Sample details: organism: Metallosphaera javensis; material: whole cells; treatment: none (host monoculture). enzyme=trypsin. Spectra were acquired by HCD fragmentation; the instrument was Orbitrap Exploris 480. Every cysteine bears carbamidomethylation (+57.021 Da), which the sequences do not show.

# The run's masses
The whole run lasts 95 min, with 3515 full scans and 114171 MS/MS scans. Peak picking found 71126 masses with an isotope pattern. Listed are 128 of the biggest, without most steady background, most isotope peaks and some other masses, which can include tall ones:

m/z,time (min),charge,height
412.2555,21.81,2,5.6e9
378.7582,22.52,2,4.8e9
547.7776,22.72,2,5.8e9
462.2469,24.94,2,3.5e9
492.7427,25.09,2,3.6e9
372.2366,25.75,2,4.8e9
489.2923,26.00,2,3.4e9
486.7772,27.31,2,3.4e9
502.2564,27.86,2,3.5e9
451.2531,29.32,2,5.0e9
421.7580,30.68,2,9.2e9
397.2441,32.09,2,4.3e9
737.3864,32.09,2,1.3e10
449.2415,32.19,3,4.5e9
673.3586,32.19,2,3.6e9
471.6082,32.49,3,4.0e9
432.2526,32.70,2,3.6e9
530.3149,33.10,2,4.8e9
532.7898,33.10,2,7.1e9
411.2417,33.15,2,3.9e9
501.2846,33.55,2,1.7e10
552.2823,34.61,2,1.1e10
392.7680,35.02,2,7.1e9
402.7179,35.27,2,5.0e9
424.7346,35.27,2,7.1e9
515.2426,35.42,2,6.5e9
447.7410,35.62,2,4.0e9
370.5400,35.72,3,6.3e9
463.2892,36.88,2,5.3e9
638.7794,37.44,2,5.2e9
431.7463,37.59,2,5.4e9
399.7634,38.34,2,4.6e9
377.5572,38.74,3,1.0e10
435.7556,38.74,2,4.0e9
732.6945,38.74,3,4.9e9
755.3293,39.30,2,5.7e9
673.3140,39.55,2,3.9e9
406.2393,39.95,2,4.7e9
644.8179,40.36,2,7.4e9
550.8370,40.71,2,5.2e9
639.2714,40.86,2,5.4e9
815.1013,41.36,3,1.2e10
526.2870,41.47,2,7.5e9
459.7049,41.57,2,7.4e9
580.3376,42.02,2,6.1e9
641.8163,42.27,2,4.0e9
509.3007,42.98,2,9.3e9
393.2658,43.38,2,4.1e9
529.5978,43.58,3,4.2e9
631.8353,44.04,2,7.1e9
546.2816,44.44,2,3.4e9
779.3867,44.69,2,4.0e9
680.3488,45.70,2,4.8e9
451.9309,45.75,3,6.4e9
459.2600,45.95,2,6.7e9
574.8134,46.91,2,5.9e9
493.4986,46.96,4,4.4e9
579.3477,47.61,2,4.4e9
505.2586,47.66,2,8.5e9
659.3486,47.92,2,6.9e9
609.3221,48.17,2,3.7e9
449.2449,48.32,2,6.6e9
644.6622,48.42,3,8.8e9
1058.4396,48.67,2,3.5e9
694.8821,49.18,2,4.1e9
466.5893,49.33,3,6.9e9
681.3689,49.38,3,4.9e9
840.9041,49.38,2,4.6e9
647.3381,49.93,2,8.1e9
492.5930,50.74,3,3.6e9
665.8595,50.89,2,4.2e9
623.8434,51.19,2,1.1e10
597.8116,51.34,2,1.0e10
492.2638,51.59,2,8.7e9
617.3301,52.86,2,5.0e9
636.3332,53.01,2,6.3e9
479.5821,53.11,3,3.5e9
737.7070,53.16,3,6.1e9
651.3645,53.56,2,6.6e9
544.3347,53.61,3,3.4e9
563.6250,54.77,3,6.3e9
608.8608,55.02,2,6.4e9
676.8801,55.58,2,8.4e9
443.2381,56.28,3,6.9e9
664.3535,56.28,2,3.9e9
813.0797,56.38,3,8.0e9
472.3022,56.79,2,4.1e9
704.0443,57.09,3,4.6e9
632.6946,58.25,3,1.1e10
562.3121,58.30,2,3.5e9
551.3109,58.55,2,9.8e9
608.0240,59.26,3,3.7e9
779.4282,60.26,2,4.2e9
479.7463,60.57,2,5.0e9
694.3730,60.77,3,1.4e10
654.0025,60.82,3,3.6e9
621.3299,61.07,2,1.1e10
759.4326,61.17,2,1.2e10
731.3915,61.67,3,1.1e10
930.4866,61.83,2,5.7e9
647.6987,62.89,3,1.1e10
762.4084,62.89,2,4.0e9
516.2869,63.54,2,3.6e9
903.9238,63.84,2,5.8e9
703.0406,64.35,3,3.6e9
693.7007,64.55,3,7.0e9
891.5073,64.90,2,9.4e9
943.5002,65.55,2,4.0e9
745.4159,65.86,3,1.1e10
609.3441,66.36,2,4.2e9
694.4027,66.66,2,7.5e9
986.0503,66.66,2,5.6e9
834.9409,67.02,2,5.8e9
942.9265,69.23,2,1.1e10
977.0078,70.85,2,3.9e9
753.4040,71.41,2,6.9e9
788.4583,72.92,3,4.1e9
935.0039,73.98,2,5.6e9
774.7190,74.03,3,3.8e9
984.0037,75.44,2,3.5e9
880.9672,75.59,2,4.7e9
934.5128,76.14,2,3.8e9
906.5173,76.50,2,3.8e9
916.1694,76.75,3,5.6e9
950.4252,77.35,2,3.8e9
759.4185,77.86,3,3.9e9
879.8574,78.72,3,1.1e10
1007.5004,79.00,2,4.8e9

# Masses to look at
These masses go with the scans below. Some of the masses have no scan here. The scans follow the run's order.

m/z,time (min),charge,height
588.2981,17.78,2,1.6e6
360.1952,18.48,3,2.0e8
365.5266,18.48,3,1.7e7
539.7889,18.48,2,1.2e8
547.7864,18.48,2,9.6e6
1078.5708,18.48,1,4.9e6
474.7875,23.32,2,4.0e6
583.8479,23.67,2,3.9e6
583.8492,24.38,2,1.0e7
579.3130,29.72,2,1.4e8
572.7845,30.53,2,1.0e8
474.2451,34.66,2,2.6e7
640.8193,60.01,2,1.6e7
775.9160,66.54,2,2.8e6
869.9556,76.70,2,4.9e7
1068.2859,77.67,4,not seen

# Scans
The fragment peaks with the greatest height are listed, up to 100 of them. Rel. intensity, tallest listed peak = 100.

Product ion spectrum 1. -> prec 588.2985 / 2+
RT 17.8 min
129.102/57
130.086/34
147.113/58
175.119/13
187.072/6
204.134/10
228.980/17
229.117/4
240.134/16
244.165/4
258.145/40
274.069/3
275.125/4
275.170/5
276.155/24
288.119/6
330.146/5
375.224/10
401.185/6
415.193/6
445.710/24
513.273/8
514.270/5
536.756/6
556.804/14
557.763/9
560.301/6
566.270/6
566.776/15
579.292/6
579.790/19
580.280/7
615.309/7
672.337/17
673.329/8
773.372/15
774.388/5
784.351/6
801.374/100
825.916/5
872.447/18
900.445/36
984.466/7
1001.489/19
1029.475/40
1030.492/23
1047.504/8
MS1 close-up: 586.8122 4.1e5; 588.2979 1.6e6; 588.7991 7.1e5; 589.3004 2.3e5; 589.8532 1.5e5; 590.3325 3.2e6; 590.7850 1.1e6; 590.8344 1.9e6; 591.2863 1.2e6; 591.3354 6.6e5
Labelled peaks: 147.11 is y1+ +K | 276.16 is y2+ +E | 375.22 is y3+ +V | 415.19 is b3+ +REE | 615.31 is b5+ +VT | 672.34 is b6+ +G | 801.37 is b7+ +E | 401.19 is b7++ | 900.45 is b8+ +V | 1029.48 is b9+ +E | 129.10 is y1-H2O+ | 130.09 is y1-NH3+ | 258.15 is y2-H2O+ | 872.45 is y8-H2O+ | 1001.49 is y9-H2O+ | 784.35 is b7-NH3+ | 579.29 is precursor-H2O++ | 579.79 is precursor-NH3++ | 187.07 is internal-GE | 229.12 is internal-EV | 288.12 is internal-TGE
Peptide candidates: {"REEVTGEVEK": 0.98}

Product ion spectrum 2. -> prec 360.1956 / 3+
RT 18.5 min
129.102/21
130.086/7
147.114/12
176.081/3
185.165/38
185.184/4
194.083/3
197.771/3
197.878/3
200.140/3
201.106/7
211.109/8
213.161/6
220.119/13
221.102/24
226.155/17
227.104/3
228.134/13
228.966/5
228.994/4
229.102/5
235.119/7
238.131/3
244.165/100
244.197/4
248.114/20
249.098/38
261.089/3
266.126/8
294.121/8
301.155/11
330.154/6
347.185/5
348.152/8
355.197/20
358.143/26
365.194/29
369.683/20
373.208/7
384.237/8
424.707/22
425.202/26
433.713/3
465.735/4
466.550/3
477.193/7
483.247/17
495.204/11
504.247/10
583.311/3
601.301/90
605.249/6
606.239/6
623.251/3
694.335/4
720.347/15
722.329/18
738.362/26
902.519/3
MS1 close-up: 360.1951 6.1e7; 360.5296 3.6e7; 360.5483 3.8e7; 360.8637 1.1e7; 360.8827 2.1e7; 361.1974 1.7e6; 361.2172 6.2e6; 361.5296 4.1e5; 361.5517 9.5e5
Labelled peaks: 147.11 is y1+ +K | 244.17 is y2+ +P | 373.21 is y3+ +E | 504.25 is y4+ +M | 601.30 is y5+ +P | 301.16 is y5++ | 738.36 is y6+ +H | 369.68 is y6++ | 433.71 is y7++ +Q | 483.25 is y8++ +V | 213.16 is b2+ +IV | 129.10 is y1-H2O+ | 130.09 is y1-NH3+ | 226.16 is y2-H2O+ | 355.20 is y3-H2O+ | 720.35 is y6-H2O+ | 424.71 is y7-H2O++ | 425.20 is y7-NH3++ | 185.17 is a2+ | 200.14 is internal-VQ-CO | 201.11 is internal-PM-CO | 227.10 is internal-EP | 228.13 is internal-VQ | 229.10 is internal-PM | 235.12 is internal-HP | 238.13 is internal-QH-CO | 261.09 is internal-ME | 266.13 is internal-QH | 358.14 is internal-PME | 365.19 is internal-VQH | 495.20 is internal-HPME
Peptide candidates: {"IVQHPMEPK": 0.99}

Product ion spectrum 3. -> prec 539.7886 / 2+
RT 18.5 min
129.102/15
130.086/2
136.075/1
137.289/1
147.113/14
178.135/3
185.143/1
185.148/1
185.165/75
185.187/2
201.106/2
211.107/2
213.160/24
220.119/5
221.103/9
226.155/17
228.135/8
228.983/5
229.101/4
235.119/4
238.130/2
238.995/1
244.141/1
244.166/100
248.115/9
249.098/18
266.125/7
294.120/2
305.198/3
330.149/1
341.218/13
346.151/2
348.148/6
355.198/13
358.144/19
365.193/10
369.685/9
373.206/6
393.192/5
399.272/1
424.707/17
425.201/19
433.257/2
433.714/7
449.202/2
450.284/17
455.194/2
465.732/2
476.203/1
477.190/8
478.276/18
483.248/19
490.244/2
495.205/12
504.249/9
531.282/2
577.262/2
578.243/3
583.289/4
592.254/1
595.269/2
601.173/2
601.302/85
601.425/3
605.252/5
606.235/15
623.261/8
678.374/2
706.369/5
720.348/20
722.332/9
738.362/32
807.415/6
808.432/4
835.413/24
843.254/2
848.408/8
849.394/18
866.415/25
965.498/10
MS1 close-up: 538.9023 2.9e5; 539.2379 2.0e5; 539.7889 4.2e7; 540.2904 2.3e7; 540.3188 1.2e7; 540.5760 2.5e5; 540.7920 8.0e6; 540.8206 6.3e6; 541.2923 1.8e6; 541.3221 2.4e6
Same neutral mass as scan 2, at another charge and at about the same time. Shared peaks include scan 2's y2+, y3+, y4+, y5+, y6+, y6++, y7++ and y8++.
Labelled peaks: 147.11 is y1+ +K | 244.17 is y2+ +P | 373.21 is y3+ +E | 504.25 is y4+ +M | 601.30 is y5+ +P | 738.36 is y6+ +H | 369.69 is y6++ | 866.42 is y7+ +Q | 433.71 is y7++ | 483.25 is y8++ +V | 213.16 is b2+ +IV | 341.22 is b3+ +Q | 478.28 is b4+ +H | 706.37 is b6+ +PM | 835.41 is b7+ +E | 129.10 is y1-H2O+ | 130.09 is y1-NH3+ | 226.16 is y2-H2O+ | 355.20 is y3-H2O+ | 583.29 is y5-H2O+ | 720.35 is y6-H2O+ | 848.41 is y7-H2O+ | 849.39 is y7-NH3+ | 424.71 is y7-H2O++ | 425.20 is y7-NH3++ | 185.17 is a2+ | 450.28 is a4+ | 678.37 is a6+ | 807.42 is a7+ | 531.28 is precursor-NH3++ | 201.11 is internal-PM-CO | 228.14 is internal-VQ | 229.10 is internal-PM | 235.12 is internal-HP | 238.13 is internal-QH-CO | 266.13 is internal-QH | 358.14 is internal-PME | 365.19 is internal-VQH | 455.19 is internal-PMEP | 495.21 is internal-HPME
Peptide candidates: {"IVQHPMEPK": 0.99}

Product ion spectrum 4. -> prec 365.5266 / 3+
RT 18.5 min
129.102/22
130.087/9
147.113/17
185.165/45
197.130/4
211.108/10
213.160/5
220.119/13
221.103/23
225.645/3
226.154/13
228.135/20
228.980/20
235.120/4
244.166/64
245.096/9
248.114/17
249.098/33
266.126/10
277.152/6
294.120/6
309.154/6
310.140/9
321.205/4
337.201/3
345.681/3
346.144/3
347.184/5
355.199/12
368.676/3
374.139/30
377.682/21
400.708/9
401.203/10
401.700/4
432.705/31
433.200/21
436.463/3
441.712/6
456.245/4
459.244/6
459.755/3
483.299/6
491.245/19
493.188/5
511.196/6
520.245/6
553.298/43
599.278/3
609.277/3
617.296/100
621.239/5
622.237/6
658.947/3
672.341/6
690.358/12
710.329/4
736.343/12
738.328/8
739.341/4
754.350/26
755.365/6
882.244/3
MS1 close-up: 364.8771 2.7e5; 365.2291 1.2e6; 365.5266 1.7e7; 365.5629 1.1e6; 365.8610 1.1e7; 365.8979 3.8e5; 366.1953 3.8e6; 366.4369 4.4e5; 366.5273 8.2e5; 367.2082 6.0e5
Compared with scan 2, the neutral mass is about 15.99 Da heavier. Recurring here: scan 2's b2+, y1+ and y2+. Shifted by that mass, divided by the ion's charge: scan 2's y4+ to 520.25, y5+ to 617.30, y5++ to 309.15, y6+ to 754.35, y6++ to 377.68.
Labelled peaks: 147.11 is y1+ +K | 244.17 is y2+ +P | 520.25 is y4+ +M(+15.99)E | 617.30 is y5+ +P | 309.15 is y5++ | 754.35 is y6+ +H | 377.68 is y6++ | 441.71 is y7++ +Q | 491.25 is y8++ +V | 213.16 is b2+ +IV | 129.10 is y1-H2O+ | 130.09 is y1-NH3+ | 226.15 is y2-H2O+ | 355.20 is y3-H2O+ | 456.25 is y4-CH4SO+ | 553.30 is y5-CH4SO+ | 599.28 is y5-H2O+ | 277.15 is y5-CH4SO++ | 690.36 is y6-CH4SO+ | 736.34 is y6-H2O+ | 345.68 is y6-CH4SO++ | 368.68 is y6-H2O++ | 432.71 is y7-H2O++ | 433.20 is y7-NH3++ | 459.24 is y8-CH4SO++ | 185.17 is a2+ | 228.14 is internal-VQ | 235.12 is internal-HP | 245.10 is internal-PM(+15.99) | 266.13 is internal-QH | 374.14 is internal-PM(+15.99)E | 511.20 is internal-HPM(+15.99)E
Peptide candidates: {"IVQHPM(+15.99)EPK": 0.99}

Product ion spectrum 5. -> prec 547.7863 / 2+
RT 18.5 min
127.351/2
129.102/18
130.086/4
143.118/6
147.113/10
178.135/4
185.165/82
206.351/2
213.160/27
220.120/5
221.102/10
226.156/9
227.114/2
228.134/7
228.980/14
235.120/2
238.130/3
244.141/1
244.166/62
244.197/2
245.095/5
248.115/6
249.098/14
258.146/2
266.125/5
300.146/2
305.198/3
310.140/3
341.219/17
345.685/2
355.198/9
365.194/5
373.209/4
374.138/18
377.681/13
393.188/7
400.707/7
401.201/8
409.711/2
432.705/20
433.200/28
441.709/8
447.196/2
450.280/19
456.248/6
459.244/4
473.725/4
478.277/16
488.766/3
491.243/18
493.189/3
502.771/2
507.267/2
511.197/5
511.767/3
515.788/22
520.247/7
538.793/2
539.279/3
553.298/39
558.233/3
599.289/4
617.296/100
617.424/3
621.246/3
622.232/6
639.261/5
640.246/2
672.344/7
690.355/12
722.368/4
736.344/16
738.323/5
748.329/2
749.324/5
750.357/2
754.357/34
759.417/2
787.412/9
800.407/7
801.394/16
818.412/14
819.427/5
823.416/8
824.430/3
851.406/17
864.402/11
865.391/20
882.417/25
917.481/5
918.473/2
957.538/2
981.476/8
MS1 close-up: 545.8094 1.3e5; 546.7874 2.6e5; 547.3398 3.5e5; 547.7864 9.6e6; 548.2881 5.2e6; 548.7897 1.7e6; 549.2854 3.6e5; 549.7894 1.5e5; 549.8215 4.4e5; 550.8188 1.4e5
The same neutral mass as scan 4, at another charge and at about the same time. The peaks in common include scan 4's y1+, y2+, y4+, y5+, y6+, y6++, y7++ and y8++.
Labelled peaks: 147.11 is y1+ +K | 244.17 is y2+ +P | 373.21 is y3+ +E | 520.25 is y4+ +M(+15.99) | 617.30 is y5+ +P | 754.36 is y6+ +H | 377.68 is y6++ | 882.42 is y7+ +Q | 441.71 is y7++ | 981.48 is y8+ +V | 491.24 is y8++ | 213.16 is b2+ +IV | 341.22 is b3+ +Q | 478.28 is b4+ +H | 722.37 is b6+ +PM(+15.99) | 851.41 is b7+ +E | 129.10 is y1-H2O+ | 130.09 is y1-NH3+ | 226.16 is y2-H2O+ | 355.20 is y3-H2O+ | 456.25 is y4-CH4SO+ | 553.30 is y5-CH4SO+ | 599.29 is y5-H2O+ | 300.15 is y5-H2O++ | 690.36 is y6-CH4SO+ | 736.34 is y6-H2O+ | 345.69 is y6-CH4SO++ | 818.41 is y7-CH4SO+ | 864.40 is y7-H2O+ | 865.39 is y7-NH3+ | 409.71 is y7-CH4SO++ | 432.71 is y7-H2O++ | 433.20 is y7-NH3++ | 917.48 is y8-CH4SO+ | 459.24 is y8-CH4SO++ | 787.41 is b7-CH4SO+ | 185.17 is a2+ | 450.28 is a4+ | 823.42 is a7+ | 515.79 is precursor-CH4SO++ | 539.28 is precursor-NH3++ | 228.13 is internal-VQ | 235.12 is internal-HP | 238.13 is internal-QH-CO | 245.10 is internal-PM(+15.99) | 266.13 is internal-QH | 365.19 is internal-VQH | 374.14 is internal-PM(+15.99)E | 511.20 is internal-HPM(+15.99)E
Peptide candidates: {"IVQHPM(+15.99)EPK": 0.99}

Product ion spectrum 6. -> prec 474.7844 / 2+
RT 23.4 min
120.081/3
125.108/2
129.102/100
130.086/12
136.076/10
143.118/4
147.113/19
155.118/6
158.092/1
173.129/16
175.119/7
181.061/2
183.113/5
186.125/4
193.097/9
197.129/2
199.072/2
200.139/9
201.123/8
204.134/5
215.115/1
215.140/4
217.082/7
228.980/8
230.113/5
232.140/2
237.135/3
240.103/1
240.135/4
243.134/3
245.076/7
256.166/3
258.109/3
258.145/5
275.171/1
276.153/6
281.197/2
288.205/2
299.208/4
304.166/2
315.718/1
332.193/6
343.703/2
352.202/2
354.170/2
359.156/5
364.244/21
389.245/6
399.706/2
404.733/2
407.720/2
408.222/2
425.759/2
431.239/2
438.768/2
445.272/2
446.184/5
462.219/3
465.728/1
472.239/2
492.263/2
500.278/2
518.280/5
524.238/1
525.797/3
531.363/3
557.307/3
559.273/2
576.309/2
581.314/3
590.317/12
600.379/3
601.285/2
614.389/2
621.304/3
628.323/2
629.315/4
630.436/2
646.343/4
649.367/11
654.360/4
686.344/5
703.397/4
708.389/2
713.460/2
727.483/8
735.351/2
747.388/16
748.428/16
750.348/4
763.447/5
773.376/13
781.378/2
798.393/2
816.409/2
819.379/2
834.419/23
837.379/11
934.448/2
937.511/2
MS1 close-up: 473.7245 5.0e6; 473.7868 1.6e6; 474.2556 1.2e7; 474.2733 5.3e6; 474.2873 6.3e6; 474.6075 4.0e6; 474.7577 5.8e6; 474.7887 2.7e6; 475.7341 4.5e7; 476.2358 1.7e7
Labelled peaks: 147.11 is y1+ +K | 204.13 is y2+ +G | 275.17 is y3+ +A | 332.19 is y4+ +G | 445.27 is y5+ +I | 649.37 is y7+ +GF | 748.43 is y8+ +V | 438.77 is y9++ +K | 200.14 is b2+ +AK | 299.21 is b3+ +V | 129.10 is y1-H2O+ | 130.09 is y1-NH3+ | 186.13 is y2-H2O+ | 258.15 is y3-NH3+ | 183.11 is b2-NH3+ | 281.20 is b3-H2O+ | 120.08 is imm. F
Peptide candidates: {"AKVGFIGAGK with an M+1 precursor": 0.90}

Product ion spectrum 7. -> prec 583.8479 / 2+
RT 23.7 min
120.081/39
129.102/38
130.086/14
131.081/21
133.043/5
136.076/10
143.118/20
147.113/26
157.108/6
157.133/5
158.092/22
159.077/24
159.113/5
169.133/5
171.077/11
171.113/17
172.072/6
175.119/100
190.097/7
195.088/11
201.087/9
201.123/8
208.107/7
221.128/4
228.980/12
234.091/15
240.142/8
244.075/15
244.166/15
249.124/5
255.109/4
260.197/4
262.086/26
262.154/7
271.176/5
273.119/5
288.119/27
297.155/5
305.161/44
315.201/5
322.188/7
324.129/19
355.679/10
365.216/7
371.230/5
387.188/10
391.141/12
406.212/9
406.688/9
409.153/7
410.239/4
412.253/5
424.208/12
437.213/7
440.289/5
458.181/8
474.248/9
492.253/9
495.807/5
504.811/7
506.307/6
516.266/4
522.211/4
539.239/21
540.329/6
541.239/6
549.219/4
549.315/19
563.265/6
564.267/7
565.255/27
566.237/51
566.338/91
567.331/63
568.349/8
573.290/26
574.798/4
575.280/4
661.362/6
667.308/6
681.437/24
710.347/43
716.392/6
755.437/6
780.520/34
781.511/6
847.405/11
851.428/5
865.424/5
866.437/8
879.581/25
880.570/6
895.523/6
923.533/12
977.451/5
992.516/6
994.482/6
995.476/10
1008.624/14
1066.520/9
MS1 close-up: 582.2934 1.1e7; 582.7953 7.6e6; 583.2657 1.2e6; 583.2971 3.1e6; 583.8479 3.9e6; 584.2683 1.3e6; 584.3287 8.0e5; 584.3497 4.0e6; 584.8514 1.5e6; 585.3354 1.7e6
Labelled peaks: 147.11 is y1+ +K | 244.17 is y2+ +P | 315.20 is y3+ +A | 412.25 is y4+ +P | 568.35 is y5+ +R | 681.44 is y6+ +L | 780.52 is y7+ +V | 879.58 is y8+ +V | 440.29 is y8++ | 1008.62 is y9+ +E | 504.81 is y9++ | 540.33 is y10++ +A | 159.08 is b2+ +SA | 288.12 is b3+ +E | 387.19 is b4+ +V | 755.44 is b7+ +VLR | 923.53 is b9+ +PA | 129.10 is y1-H2O+ | 130.09 is y1-NH3+ | 495.81 is y9-H2O++ | 131.08 is a2+
Peptide candidates: {"SAEVVLRPAPK": 0.99}

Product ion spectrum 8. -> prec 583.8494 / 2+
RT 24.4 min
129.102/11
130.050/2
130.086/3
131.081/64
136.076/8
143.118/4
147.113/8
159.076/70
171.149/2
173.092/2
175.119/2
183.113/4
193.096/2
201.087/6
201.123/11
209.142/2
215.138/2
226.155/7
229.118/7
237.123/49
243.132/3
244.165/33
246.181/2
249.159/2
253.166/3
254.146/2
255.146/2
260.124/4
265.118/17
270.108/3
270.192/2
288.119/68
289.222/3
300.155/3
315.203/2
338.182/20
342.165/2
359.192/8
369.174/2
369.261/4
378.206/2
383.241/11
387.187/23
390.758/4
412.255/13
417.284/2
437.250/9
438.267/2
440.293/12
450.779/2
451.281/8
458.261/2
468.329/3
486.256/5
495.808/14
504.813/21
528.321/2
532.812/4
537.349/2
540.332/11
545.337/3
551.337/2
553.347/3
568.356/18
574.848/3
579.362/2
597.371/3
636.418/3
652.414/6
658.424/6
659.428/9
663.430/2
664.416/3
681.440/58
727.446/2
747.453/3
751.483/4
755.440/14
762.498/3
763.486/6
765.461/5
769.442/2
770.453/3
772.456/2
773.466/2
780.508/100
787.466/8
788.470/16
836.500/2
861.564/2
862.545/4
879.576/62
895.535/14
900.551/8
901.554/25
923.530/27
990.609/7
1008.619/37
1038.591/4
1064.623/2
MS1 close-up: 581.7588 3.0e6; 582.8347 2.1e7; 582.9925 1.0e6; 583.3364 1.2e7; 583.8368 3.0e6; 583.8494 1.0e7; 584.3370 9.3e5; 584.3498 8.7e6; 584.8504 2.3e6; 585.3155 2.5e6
Same precursor as scan 7. Recurring here: that scan's y5+, y6+, y7+, y8+, y8++, y9+, y9++ and y10++.
Labelled peaks: 147.11 is y1+ +K | 244.17 is y2+ +P | 315.20 is y3+ +A | 412.26 is y4+ +P | 568.36 is y5+ +R | 681.44 is y6+ +L | 780.51 is y7+ +V | 390.76 is y7++ | 879.58 is y8+ +V | 440.29 is y8++ | 1008.62 is y9+ +E | 504.81 is y9++ | 540.33 is y10++ +A | 159.08 is b2+ +SA | 288.12 is b3+ +E | 387.19 is b4+ +V | 486.26 is b5+ +V | 755.44 is b7+ +LR | 923.53 is b9+ +PA | 129.10 is y1-H2O+ | 130.09 is y1-NH3+ | 226.16 is y2-H2O+ | 664.42 is y6-NH3+ | 763.49 is y7-NH3+ | 862.55 is y8-NH3+ | 990.61 is y9-H2O+ | 495.81 is y9-H2O++ | 270.11 is b3-H2O+ | 369.17 is b4-H2O+ | 131.08 is a2+ | 260.12 is a3+ | 359.19 is a4+ | 458.26 is a5+ | 727.45 is a7+ | 895.54 is a9+ | 574.85 is precursor-H2O++ | 173.09 is internal-AE-CO | 201.09 is internal-AE | 201.12 is internal-EV-CO | 229.12 is internal-EV | 270.19 is internal-LR | 300.16 is internal-AEV | 369.26 is internal-VLR | 468.33 is internal-VVLR
Peptide candidates: {"SAEVVLRPAPK": 0.99}

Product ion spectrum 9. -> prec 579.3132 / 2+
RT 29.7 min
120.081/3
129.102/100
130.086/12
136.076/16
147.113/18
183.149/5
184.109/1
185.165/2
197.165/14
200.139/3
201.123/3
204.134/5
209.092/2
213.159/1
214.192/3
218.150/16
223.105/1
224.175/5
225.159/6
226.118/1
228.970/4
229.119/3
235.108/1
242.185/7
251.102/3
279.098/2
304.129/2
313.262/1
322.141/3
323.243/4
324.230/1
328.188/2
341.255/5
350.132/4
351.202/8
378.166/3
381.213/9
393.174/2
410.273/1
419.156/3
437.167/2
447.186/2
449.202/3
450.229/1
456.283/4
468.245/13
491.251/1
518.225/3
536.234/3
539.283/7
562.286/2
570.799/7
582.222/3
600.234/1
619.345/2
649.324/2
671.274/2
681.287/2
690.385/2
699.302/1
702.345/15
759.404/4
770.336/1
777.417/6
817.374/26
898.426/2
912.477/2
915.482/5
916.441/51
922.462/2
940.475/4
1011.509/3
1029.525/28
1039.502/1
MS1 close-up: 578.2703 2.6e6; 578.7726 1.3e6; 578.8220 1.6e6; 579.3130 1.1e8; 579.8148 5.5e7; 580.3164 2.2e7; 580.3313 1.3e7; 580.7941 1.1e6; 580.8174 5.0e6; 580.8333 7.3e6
Labelled peaks: 147.11 is y1+ +K | 218.15 is y2+ +A | 381.21 is y3+ +Y | 468.25 is y4+ +S | 539.28 is y5+ +A | 702.35 is y6+ +Y | 817.37 is y7+ +D | 916.44 is y8+ +V | 1029.53 is y9+ +L | 242.19 is b2+ +KL | 341.26 is b3+ +V | 456.28 is b4+ +D | 619.35 is b5+ +Y | 690.39 is b6+ +A | 777.42 is b7+ +S | 940.48 is b8+ +Y | 1011.51 is b9+ +A | 129.10 is y1-H2O+ | 130.09 is y1-NH3+ | 200.14 is y2-H2O+ | 201.12 is y2-NH3+ | 898.43 is y8-H2O+ | 224.18 is b2-H2O+ | 225.16 is b2-NH3+ | 323.24 is b3-H2O+ | 324.23 is b3-NH3+ | 759.40 is b7-H2O+ | 922.46 is b8-H2O+ | 214.19 is a2+ | 313.26 is a3+ | 912.48 is a8+ | 570.80 is precursor-NH3++ | 185.17 is internal-LV-CO | 213.16 is internal-LV | 235.11 is internal-YA | 251.10 is internal-SY | 279.10 is internal-DY | 304.13 is internal-YAS-H2O | 322.14 is internal-YAS | 328.19 is internal-LVD | 350.13 is internal-DYA | 378.17 is internal-VDY | 393.17 is internal-ASYA | 437.17 is internal-DYAS | 449.20 is internal-VDYA | 491.25 is internal-LVDY | 136.08 is imm. Y
Peptide candidates: {"KLVDYASYAK": 0.99}

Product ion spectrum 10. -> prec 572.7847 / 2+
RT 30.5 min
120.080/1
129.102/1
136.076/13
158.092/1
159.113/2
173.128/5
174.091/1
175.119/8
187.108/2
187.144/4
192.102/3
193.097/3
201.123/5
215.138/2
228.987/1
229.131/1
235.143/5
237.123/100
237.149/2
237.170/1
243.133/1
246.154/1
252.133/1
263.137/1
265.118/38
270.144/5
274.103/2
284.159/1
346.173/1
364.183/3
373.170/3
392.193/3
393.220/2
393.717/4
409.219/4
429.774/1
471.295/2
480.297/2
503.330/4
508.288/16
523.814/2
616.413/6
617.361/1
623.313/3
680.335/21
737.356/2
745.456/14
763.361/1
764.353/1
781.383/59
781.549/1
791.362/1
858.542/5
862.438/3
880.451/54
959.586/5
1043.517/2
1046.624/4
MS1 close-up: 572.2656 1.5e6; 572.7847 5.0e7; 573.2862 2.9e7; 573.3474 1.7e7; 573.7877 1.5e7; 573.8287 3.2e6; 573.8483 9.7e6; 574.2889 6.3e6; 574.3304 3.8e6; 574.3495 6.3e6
Labelled peaks: 175.12 is y1+ +R | 246.15 is y2+ +A | 409.22 is y3+ +Y | 508.29 is y4+ +V | 623.31 is y5+ +D | 680.34 is y6+ +G | 781.38 is y7+ +T | 880.45 is y8+ +V | 1043.52 is y9+ +Y | 265.12 is b2+ +TY | 364.18 is b3+ +V | 158.09 is y1-NH3+ | 229.13 is y2-NH3+ | 392.19 is y3-NH3+ | 764.35 is y7-NH3+ | 862.44 is y8-H2O+ | 346.17 is b3-H2O+ | 237.12 is a2+ | 173.13 is internal-VT-CO | 201.12 is internal-VT | 235.14 is internal-YV-CO | 263.14 is internal-YV | 274.10 is internal-TGD | 373.17 is internal-VTGD | 136.08 is imm. Y
Peptide candidates: {"TYVTGDVYAR": 0.99}

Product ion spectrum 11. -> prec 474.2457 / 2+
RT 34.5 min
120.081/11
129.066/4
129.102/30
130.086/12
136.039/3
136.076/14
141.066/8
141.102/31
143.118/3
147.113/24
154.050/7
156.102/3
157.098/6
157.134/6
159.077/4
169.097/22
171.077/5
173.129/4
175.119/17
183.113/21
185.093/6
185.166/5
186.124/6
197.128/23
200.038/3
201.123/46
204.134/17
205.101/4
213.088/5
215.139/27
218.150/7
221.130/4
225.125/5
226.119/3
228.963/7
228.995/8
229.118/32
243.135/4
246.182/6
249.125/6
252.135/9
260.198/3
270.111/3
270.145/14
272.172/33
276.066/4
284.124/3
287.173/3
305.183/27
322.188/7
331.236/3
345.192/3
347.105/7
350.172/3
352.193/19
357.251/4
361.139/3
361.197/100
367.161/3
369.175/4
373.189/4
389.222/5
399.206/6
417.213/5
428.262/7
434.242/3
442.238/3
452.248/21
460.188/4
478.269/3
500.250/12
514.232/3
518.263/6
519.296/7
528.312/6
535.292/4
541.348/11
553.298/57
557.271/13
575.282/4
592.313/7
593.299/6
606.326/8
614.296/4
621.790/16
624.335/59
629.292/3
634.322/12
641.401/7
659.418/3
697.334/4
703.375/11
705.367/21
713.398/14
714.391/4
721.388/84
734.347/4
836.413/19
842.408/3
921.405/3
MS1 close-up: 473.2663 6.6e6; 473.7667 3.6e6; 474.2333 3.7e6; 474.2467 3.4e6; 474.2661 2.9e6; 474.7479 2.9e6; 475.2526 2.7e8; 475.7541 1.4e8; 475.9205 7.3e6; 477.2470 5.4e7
Labelled peaks: 147.11 is y1+ +K | 246.18 is y2+ +V | 519.30 is y4+ +CL | 634.32 is y5+ +D | 705.37 is y6+ +A | 243.14 is b2+ +EL | 129.10 is y1-H2O+ | 130.09 is y1-NH3+ | 225.13 is b2-H2O+ | 215.14 is a2+
Peptide candidates: {"ELADCLVK": 0.80}

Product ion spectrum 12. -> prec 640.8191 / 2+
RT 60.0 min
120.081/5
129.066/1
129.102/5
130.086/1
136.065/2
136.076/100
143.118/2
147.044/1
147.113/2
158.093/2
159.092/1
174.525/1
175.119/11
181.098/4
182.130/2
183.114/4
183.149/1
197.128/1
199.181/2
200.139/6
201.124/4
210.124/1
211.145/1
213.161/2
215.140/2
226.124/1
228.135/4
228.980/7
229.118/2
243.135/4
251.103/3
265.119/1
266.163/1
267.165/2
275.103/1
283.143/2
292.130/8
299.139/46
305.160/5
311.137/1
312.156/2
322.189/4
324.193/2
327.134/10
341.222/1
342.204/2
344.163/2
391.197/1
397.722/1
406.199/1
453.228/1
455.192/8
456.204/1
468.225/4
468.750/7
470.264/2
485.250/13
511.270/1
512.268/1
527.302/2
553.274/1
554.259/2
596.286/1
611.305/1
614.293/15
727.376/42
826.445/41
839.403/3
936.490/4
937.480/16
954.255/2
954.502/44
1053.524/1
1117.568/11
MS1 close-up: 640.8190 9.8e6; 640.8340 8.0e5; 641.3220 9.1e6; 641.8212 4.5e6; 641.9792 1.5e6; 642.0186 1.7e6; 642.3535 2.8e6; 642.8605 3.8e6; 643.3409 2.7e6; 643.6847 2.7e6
Labelled peaks: 175.12 is y1+ +R | 322.19 is y2+ +F | 485.25 is y3+ +Y | 614.29 is y4+ +E | 727.38 is y5+ +L | 826.45 is y6+ +V | 954.50 is y7+ +Q | 1117.57 is y8+ +Y | 327.13 is b2+ +YY | 455.19 is b3+ +Q | 554.26 is b4+ +V | 158.09 is y1-NH3+ | 305.16 is y2-NH3+ | 468.23 is y3-NH3+ | 596.29 is y4-H2O+ | 936.49 is y7-H2O+ | 937.48 is y7-NH3+ | 468.75 is y7-H2O++ | 299.14 is a2+ | 200.14 is internal-QV-CO | 213.16 is internal-VL | 215.14 is internal-LE-CO | 228.14 is internal-QV | 243.14 is internal-LE | 283.14 is internal-YF-CO | 292.13 is internal-YQ | 311.14 is internal-YF | 324.19 is internal-VLE-H2O | 342.20 is internal-VLE | 391.20 is internal-YQV | 406.20 is internal-LEY | 470.26 is internal-QVLE | 120.08 is imm. F | 136.08 is imm. Y
Peptide candidates: {"YYQVLEYFR": 0.99}

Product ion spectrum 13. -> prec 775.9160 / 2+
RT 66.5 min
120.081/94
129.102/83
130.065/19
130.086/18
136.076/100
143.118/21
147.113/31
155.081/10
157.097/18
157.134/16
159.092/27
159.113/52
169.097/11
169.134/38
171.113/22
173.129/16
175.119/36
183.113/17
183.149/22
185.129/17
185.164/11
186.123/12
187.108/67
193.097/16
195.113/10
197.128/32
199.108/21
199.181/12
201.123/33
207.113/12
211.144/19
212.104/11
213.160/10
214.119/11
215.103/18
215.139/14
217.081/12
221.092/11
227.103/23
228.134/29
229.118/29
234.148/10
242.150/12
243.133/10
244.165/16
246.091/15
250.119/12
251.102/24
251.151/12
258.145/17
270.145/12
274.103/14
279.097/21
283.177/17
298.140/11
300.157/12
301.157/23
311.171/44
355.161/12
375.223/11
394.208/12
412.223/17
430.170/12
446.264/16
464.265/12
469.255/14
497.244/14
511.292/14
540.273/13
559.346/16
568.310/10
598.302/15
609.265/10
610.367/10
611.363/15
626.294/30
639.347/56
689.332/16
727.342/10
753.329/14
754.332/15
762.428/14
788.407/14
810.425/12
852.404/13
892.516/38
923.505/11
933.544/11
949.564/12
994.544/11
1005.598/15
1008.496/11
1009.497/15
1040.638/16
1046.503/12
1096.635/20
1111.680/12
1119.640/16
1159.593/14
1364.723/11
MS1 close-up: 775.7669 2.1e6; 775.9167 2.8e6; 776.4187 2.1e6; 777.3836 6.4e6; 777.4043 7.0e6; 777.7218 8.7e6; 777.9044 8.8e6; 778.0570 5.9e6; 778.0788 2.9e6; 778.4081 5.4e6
Labelled peaks: 147.11 is y1+ +K | 375.22 is y3+ +VE | 446.26 is y4+ +A | 559.35 is y5+ +L | 892.52 is y8+ +GYI | 1005.60 is y9+ +L | 1119.64 is y10+ +N | 1364.72 is y12+ +NM | 187.11 is b2+ +SV | 129.10 is y1-H2O+ | 130.09 is y1-NH3+ | 258.15 is y2-H2O+ | 169.10 is b2-H2O+ | 1159.59 is b11-NH3+ | 159.11 is a2+ | 300.16 is internal-AVE | 136.08 is imm. Y
Peptide candidates: {"SVNMNLGYILAVEK": 0.99}

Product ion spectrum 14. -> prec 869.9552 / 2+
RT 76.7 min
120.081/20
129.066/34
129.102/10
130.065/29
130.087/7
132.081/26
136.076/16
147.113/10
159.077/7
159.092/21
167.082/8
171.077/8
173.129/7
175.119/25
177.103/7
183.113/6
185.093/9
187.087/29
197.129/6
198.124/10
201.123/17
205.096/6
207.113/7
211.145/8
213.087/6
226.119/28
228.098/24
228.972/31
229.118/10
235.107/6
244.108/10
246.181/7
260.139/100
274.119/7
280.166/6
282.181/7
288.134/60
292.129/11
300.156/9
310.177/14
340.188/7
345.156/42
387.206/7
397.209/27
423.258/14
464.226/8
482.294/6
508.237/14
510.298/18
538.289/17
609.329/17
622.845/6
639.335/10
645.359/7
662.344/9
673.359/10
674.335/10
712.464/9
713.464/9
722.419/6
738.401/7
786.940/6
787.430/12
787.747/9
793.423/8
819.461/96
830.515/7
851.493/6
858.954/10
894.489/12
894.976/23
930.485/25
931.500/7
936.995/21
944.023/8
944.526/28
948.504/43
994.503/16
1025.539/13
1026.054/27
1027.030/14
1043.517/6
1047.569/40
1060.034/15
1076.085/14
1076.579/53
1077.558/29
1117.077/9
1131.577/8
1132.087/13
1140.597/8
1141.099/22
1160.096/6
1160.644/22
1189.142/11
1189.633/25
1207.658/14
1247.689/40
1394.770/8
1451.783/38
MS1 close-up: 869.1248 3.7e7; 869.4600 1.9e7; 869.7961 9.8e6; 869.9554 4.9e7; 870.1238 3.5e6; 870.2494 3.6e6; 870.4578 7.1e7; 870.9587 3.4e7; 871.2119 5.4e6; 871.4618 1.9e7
Labelled peaks: 147.11 is y1+ +K | 310.18 is y2+ +Y | 423.26 is y3+ +L | 538.29 is y4+ +D | 609.33 is y5+ +A | 722.42 is y6+ +L | 819.46 is y7+ +P | 948.50 is y8+ +E | 1047.57 is y9+ +V | 1160.64 is y10+ +L | 1247.69 is y11+ +S | 1394.77 is y12+ +F | 1451.78 is y13+ +G | 288.13 is b2+ +TW | 345.16 is b3+ +G | 129.10 is y1-H2O+ | 130.09 is y1-NH3+ | 930.49 is y8-H2O+ | 674.34 is b6-H2O+ | 260.14 is a2+ | 274.12 is internal-GFS-H2O | 282.18 is internal-PLA | 292.13 is internal-GFS | 300.16 is internal-LAD | 340.19 is internal-EPL | 397.21 is internal-PLAD | 673.36 is internal-PLADLY | 120.08 is imm. F | 136.08 is imm. Y | 159.09 is imm. W
Peptide candidates: {"TWGFSLVEPLADLYK": 0.99}

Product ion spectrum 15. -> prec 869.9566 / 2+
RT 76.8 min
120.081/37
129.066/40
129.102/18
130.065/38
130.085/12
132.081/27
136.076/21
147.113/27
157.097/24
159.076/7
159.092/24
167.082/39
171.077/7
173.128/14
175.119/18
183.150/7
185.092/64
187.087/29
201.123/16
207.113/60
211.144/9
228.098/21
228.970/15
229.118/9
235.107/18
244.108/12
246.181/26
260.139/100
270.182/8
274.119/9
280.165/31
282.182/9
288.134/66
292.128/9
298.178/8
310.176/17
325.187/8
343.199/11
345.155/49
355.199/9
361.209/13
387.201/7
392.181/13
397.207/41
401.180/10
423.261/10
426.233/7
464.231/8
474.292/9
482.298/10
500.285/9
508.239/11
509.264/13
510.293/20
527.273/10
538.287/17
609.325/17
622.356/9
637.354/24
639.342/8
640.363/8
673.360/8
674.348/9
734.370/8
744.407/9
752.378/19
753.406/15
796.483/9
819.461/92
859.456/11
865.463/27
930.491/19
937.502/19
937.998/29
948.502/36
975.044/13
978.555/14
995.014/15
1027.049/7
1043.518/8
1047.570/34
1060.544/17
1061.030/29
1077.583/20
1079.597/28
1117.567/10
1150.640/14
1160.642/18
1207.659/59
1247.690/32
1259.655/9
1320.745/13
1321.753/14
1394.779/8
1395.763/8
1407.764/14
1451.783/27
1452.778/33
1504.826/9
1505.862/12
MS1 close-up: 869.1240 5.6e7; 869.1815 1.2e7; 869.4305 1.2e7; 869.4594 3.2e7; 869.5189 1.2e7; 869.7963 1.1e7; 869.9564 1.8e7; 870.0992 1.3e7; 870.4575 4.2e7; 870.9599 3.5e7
Same precursor as scan 14 and at about the same time. Recurring here: scan 14's y3+, y4+, y5+, y7+, y8+, y9+, y11+ and y13+.
Labelled peaks: 147.11 is y1+ +K | 310.18 is y2+ +Y | 423.26 is y3+ +L | 538.29 is y4+ +D | 609.33 is y5+ +A | 819.46 is y7+ +PL | 948.50 is y8+ +E | 1047.57 is y9+ +V | 1247.69 is y11+ +SL | 1451.78 is y13+ +GF | 288.13 is b2+ +TW | 345.16 is b3+ +G | 129.10 is y1-H2O+ | 130.09 is y1-NH3+ | 930.49 is y8-H2O+ | 260.14 is a2+ | 274.12 is internal-GFS-H2O | 282.18 is internal-PLA | 292.13 is internal-GFS | 392.18 is internal-DLY | 397.21 is internal-PLAD | 510.29 is internal-PLADL | 673.36 is internal-PLADLY | 120.08 is imm. F | 136.08 is imm. Y | 159.09 is imm. W | 1452.78 is y13+ isotope
Peptide candidates: {"TWGFSLVEPLADLYK": 0.99}
Further peaks fit a co-eluting peptide: SFPSIGATIIDYLDVK/2 at m/z 869.97, with 235.11 is b2+ | 246.18 is y2+ | 361.21 is y3+ | 474.29 is y4+ | 637.35 is y5+ | 752.38 is y6+ | 865.46 is y7+ | 978.56 is y8+ | 1079.60 is y9+ | 1150.64 is y10+ | 1207.66 is y11+ | 1320.75 is y12+ | 1504.83 is y14+

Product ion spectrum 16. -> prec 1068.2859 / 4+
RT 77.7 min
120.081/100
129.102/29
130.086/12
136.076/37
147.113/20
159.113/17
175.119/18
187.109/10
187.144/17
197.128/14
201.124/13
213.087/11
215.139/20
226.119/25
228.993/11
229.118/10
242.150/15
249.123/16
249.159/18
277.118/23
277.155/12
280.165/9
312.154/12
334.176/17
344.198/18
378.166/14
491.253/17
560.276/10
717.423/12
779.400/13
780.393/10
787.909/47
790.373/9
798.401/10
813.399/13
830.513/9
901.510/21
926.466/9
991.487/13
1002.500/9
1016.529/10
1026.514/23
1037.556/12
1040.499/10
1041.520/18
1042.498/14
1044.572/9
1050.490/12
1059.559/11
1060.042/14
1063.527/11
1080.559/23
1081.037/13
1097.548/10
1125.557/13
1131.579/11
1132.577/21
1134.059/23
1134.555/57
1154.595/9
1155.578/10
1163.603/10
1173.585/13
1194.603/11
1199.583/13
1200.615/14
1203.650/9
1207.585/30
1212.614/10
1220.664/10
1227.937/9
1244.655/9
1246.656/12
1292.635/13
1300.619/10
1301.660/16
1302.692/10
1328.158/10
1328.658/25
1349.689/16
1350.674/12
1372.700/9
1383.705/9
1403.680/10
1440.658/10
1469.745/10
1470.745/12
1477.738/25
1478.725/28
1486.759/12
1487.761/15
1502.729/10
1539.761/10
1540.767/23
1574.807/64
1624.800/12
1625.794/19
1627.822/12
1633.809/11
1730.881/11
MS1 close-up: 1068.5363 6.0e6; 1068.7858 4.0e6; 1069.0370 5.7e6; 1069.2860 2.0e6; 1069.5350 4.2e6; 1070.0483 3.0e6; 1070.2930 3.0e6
Labelled peaks: 147.11 is y1+ +K | 901.51 is y7+ | 1016.53 is y8+ +D | 1163.60 is y9+ +F | 1292.64 is y10+ +E | 1477.74 is y12+ +GQ | 1624.80 is y13+ +F | 926.47 is y15++ +NL | 1041.52 is y17++ +TE | 1134.06 is y19++ +GQ | 1207.59 is y20++ +F | 1328.16 is y23++ +GAI | 215.14 is b2+ +LT | 491.25 is b4+ +FE | 1403.68 is b13+ | 1502.73 is b14+ +V | 1002.50 is b19++ | 1627.82 is b30++ | 129.10 is y1-H2O+ | 130.09 is y1-NH3+ | 1125.56 is y19-NH3++ | 197.13 is b2-H2O+ | 344.20 is b3-H2O+ | 1173.59 is b11-H2O+ | 187.14 is a2+ | 242.15 is internal-IGA | 312.15 is internal-PDV | 378.17 is internal-TFE | 120.08 is imm. F | 1134.56 is y19++ isotope | 1328.66 is y23++ isotope | 1625.79 is y13+ isotope
Peptide candidates: {"LTFEVDGSVDKPDVIGAIFGQTENLFGQEFDLRELQDK": 0.90}

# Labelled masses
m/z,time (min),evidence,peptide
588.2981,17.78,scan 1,REEVTGEVEK
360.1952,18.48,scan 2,IVQHPMEPK
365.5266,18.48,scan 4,IVQHPM(+15.99)EPK
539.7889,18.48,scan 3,IVQHPMEPK
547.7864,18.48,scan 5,IVQHPM(+15.99)EPK
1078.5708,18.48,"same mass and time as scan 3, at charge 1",IVQHPMEPK
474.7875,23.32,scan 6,AKVGFIGAGK with an M+1 precursor
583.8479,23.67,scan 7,SAEVVLRPAPK
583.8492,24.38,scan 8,SAEVVLRPAPK
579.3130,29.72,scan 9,KLVDYASYAK
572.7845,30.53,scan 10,TYVTGDVYAR
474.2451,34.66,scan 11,ELADCLVK (uncertain)
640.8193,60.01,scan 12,YYQVLEYFR
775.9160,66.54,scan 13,SVNMNLGYILAVEK
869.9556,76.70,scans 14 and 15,TWGFSLVEPLADLYK
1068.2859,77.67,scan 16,LTFEVDGSVDKPDVIGAIFGQTENLFGQEFDLRELQDK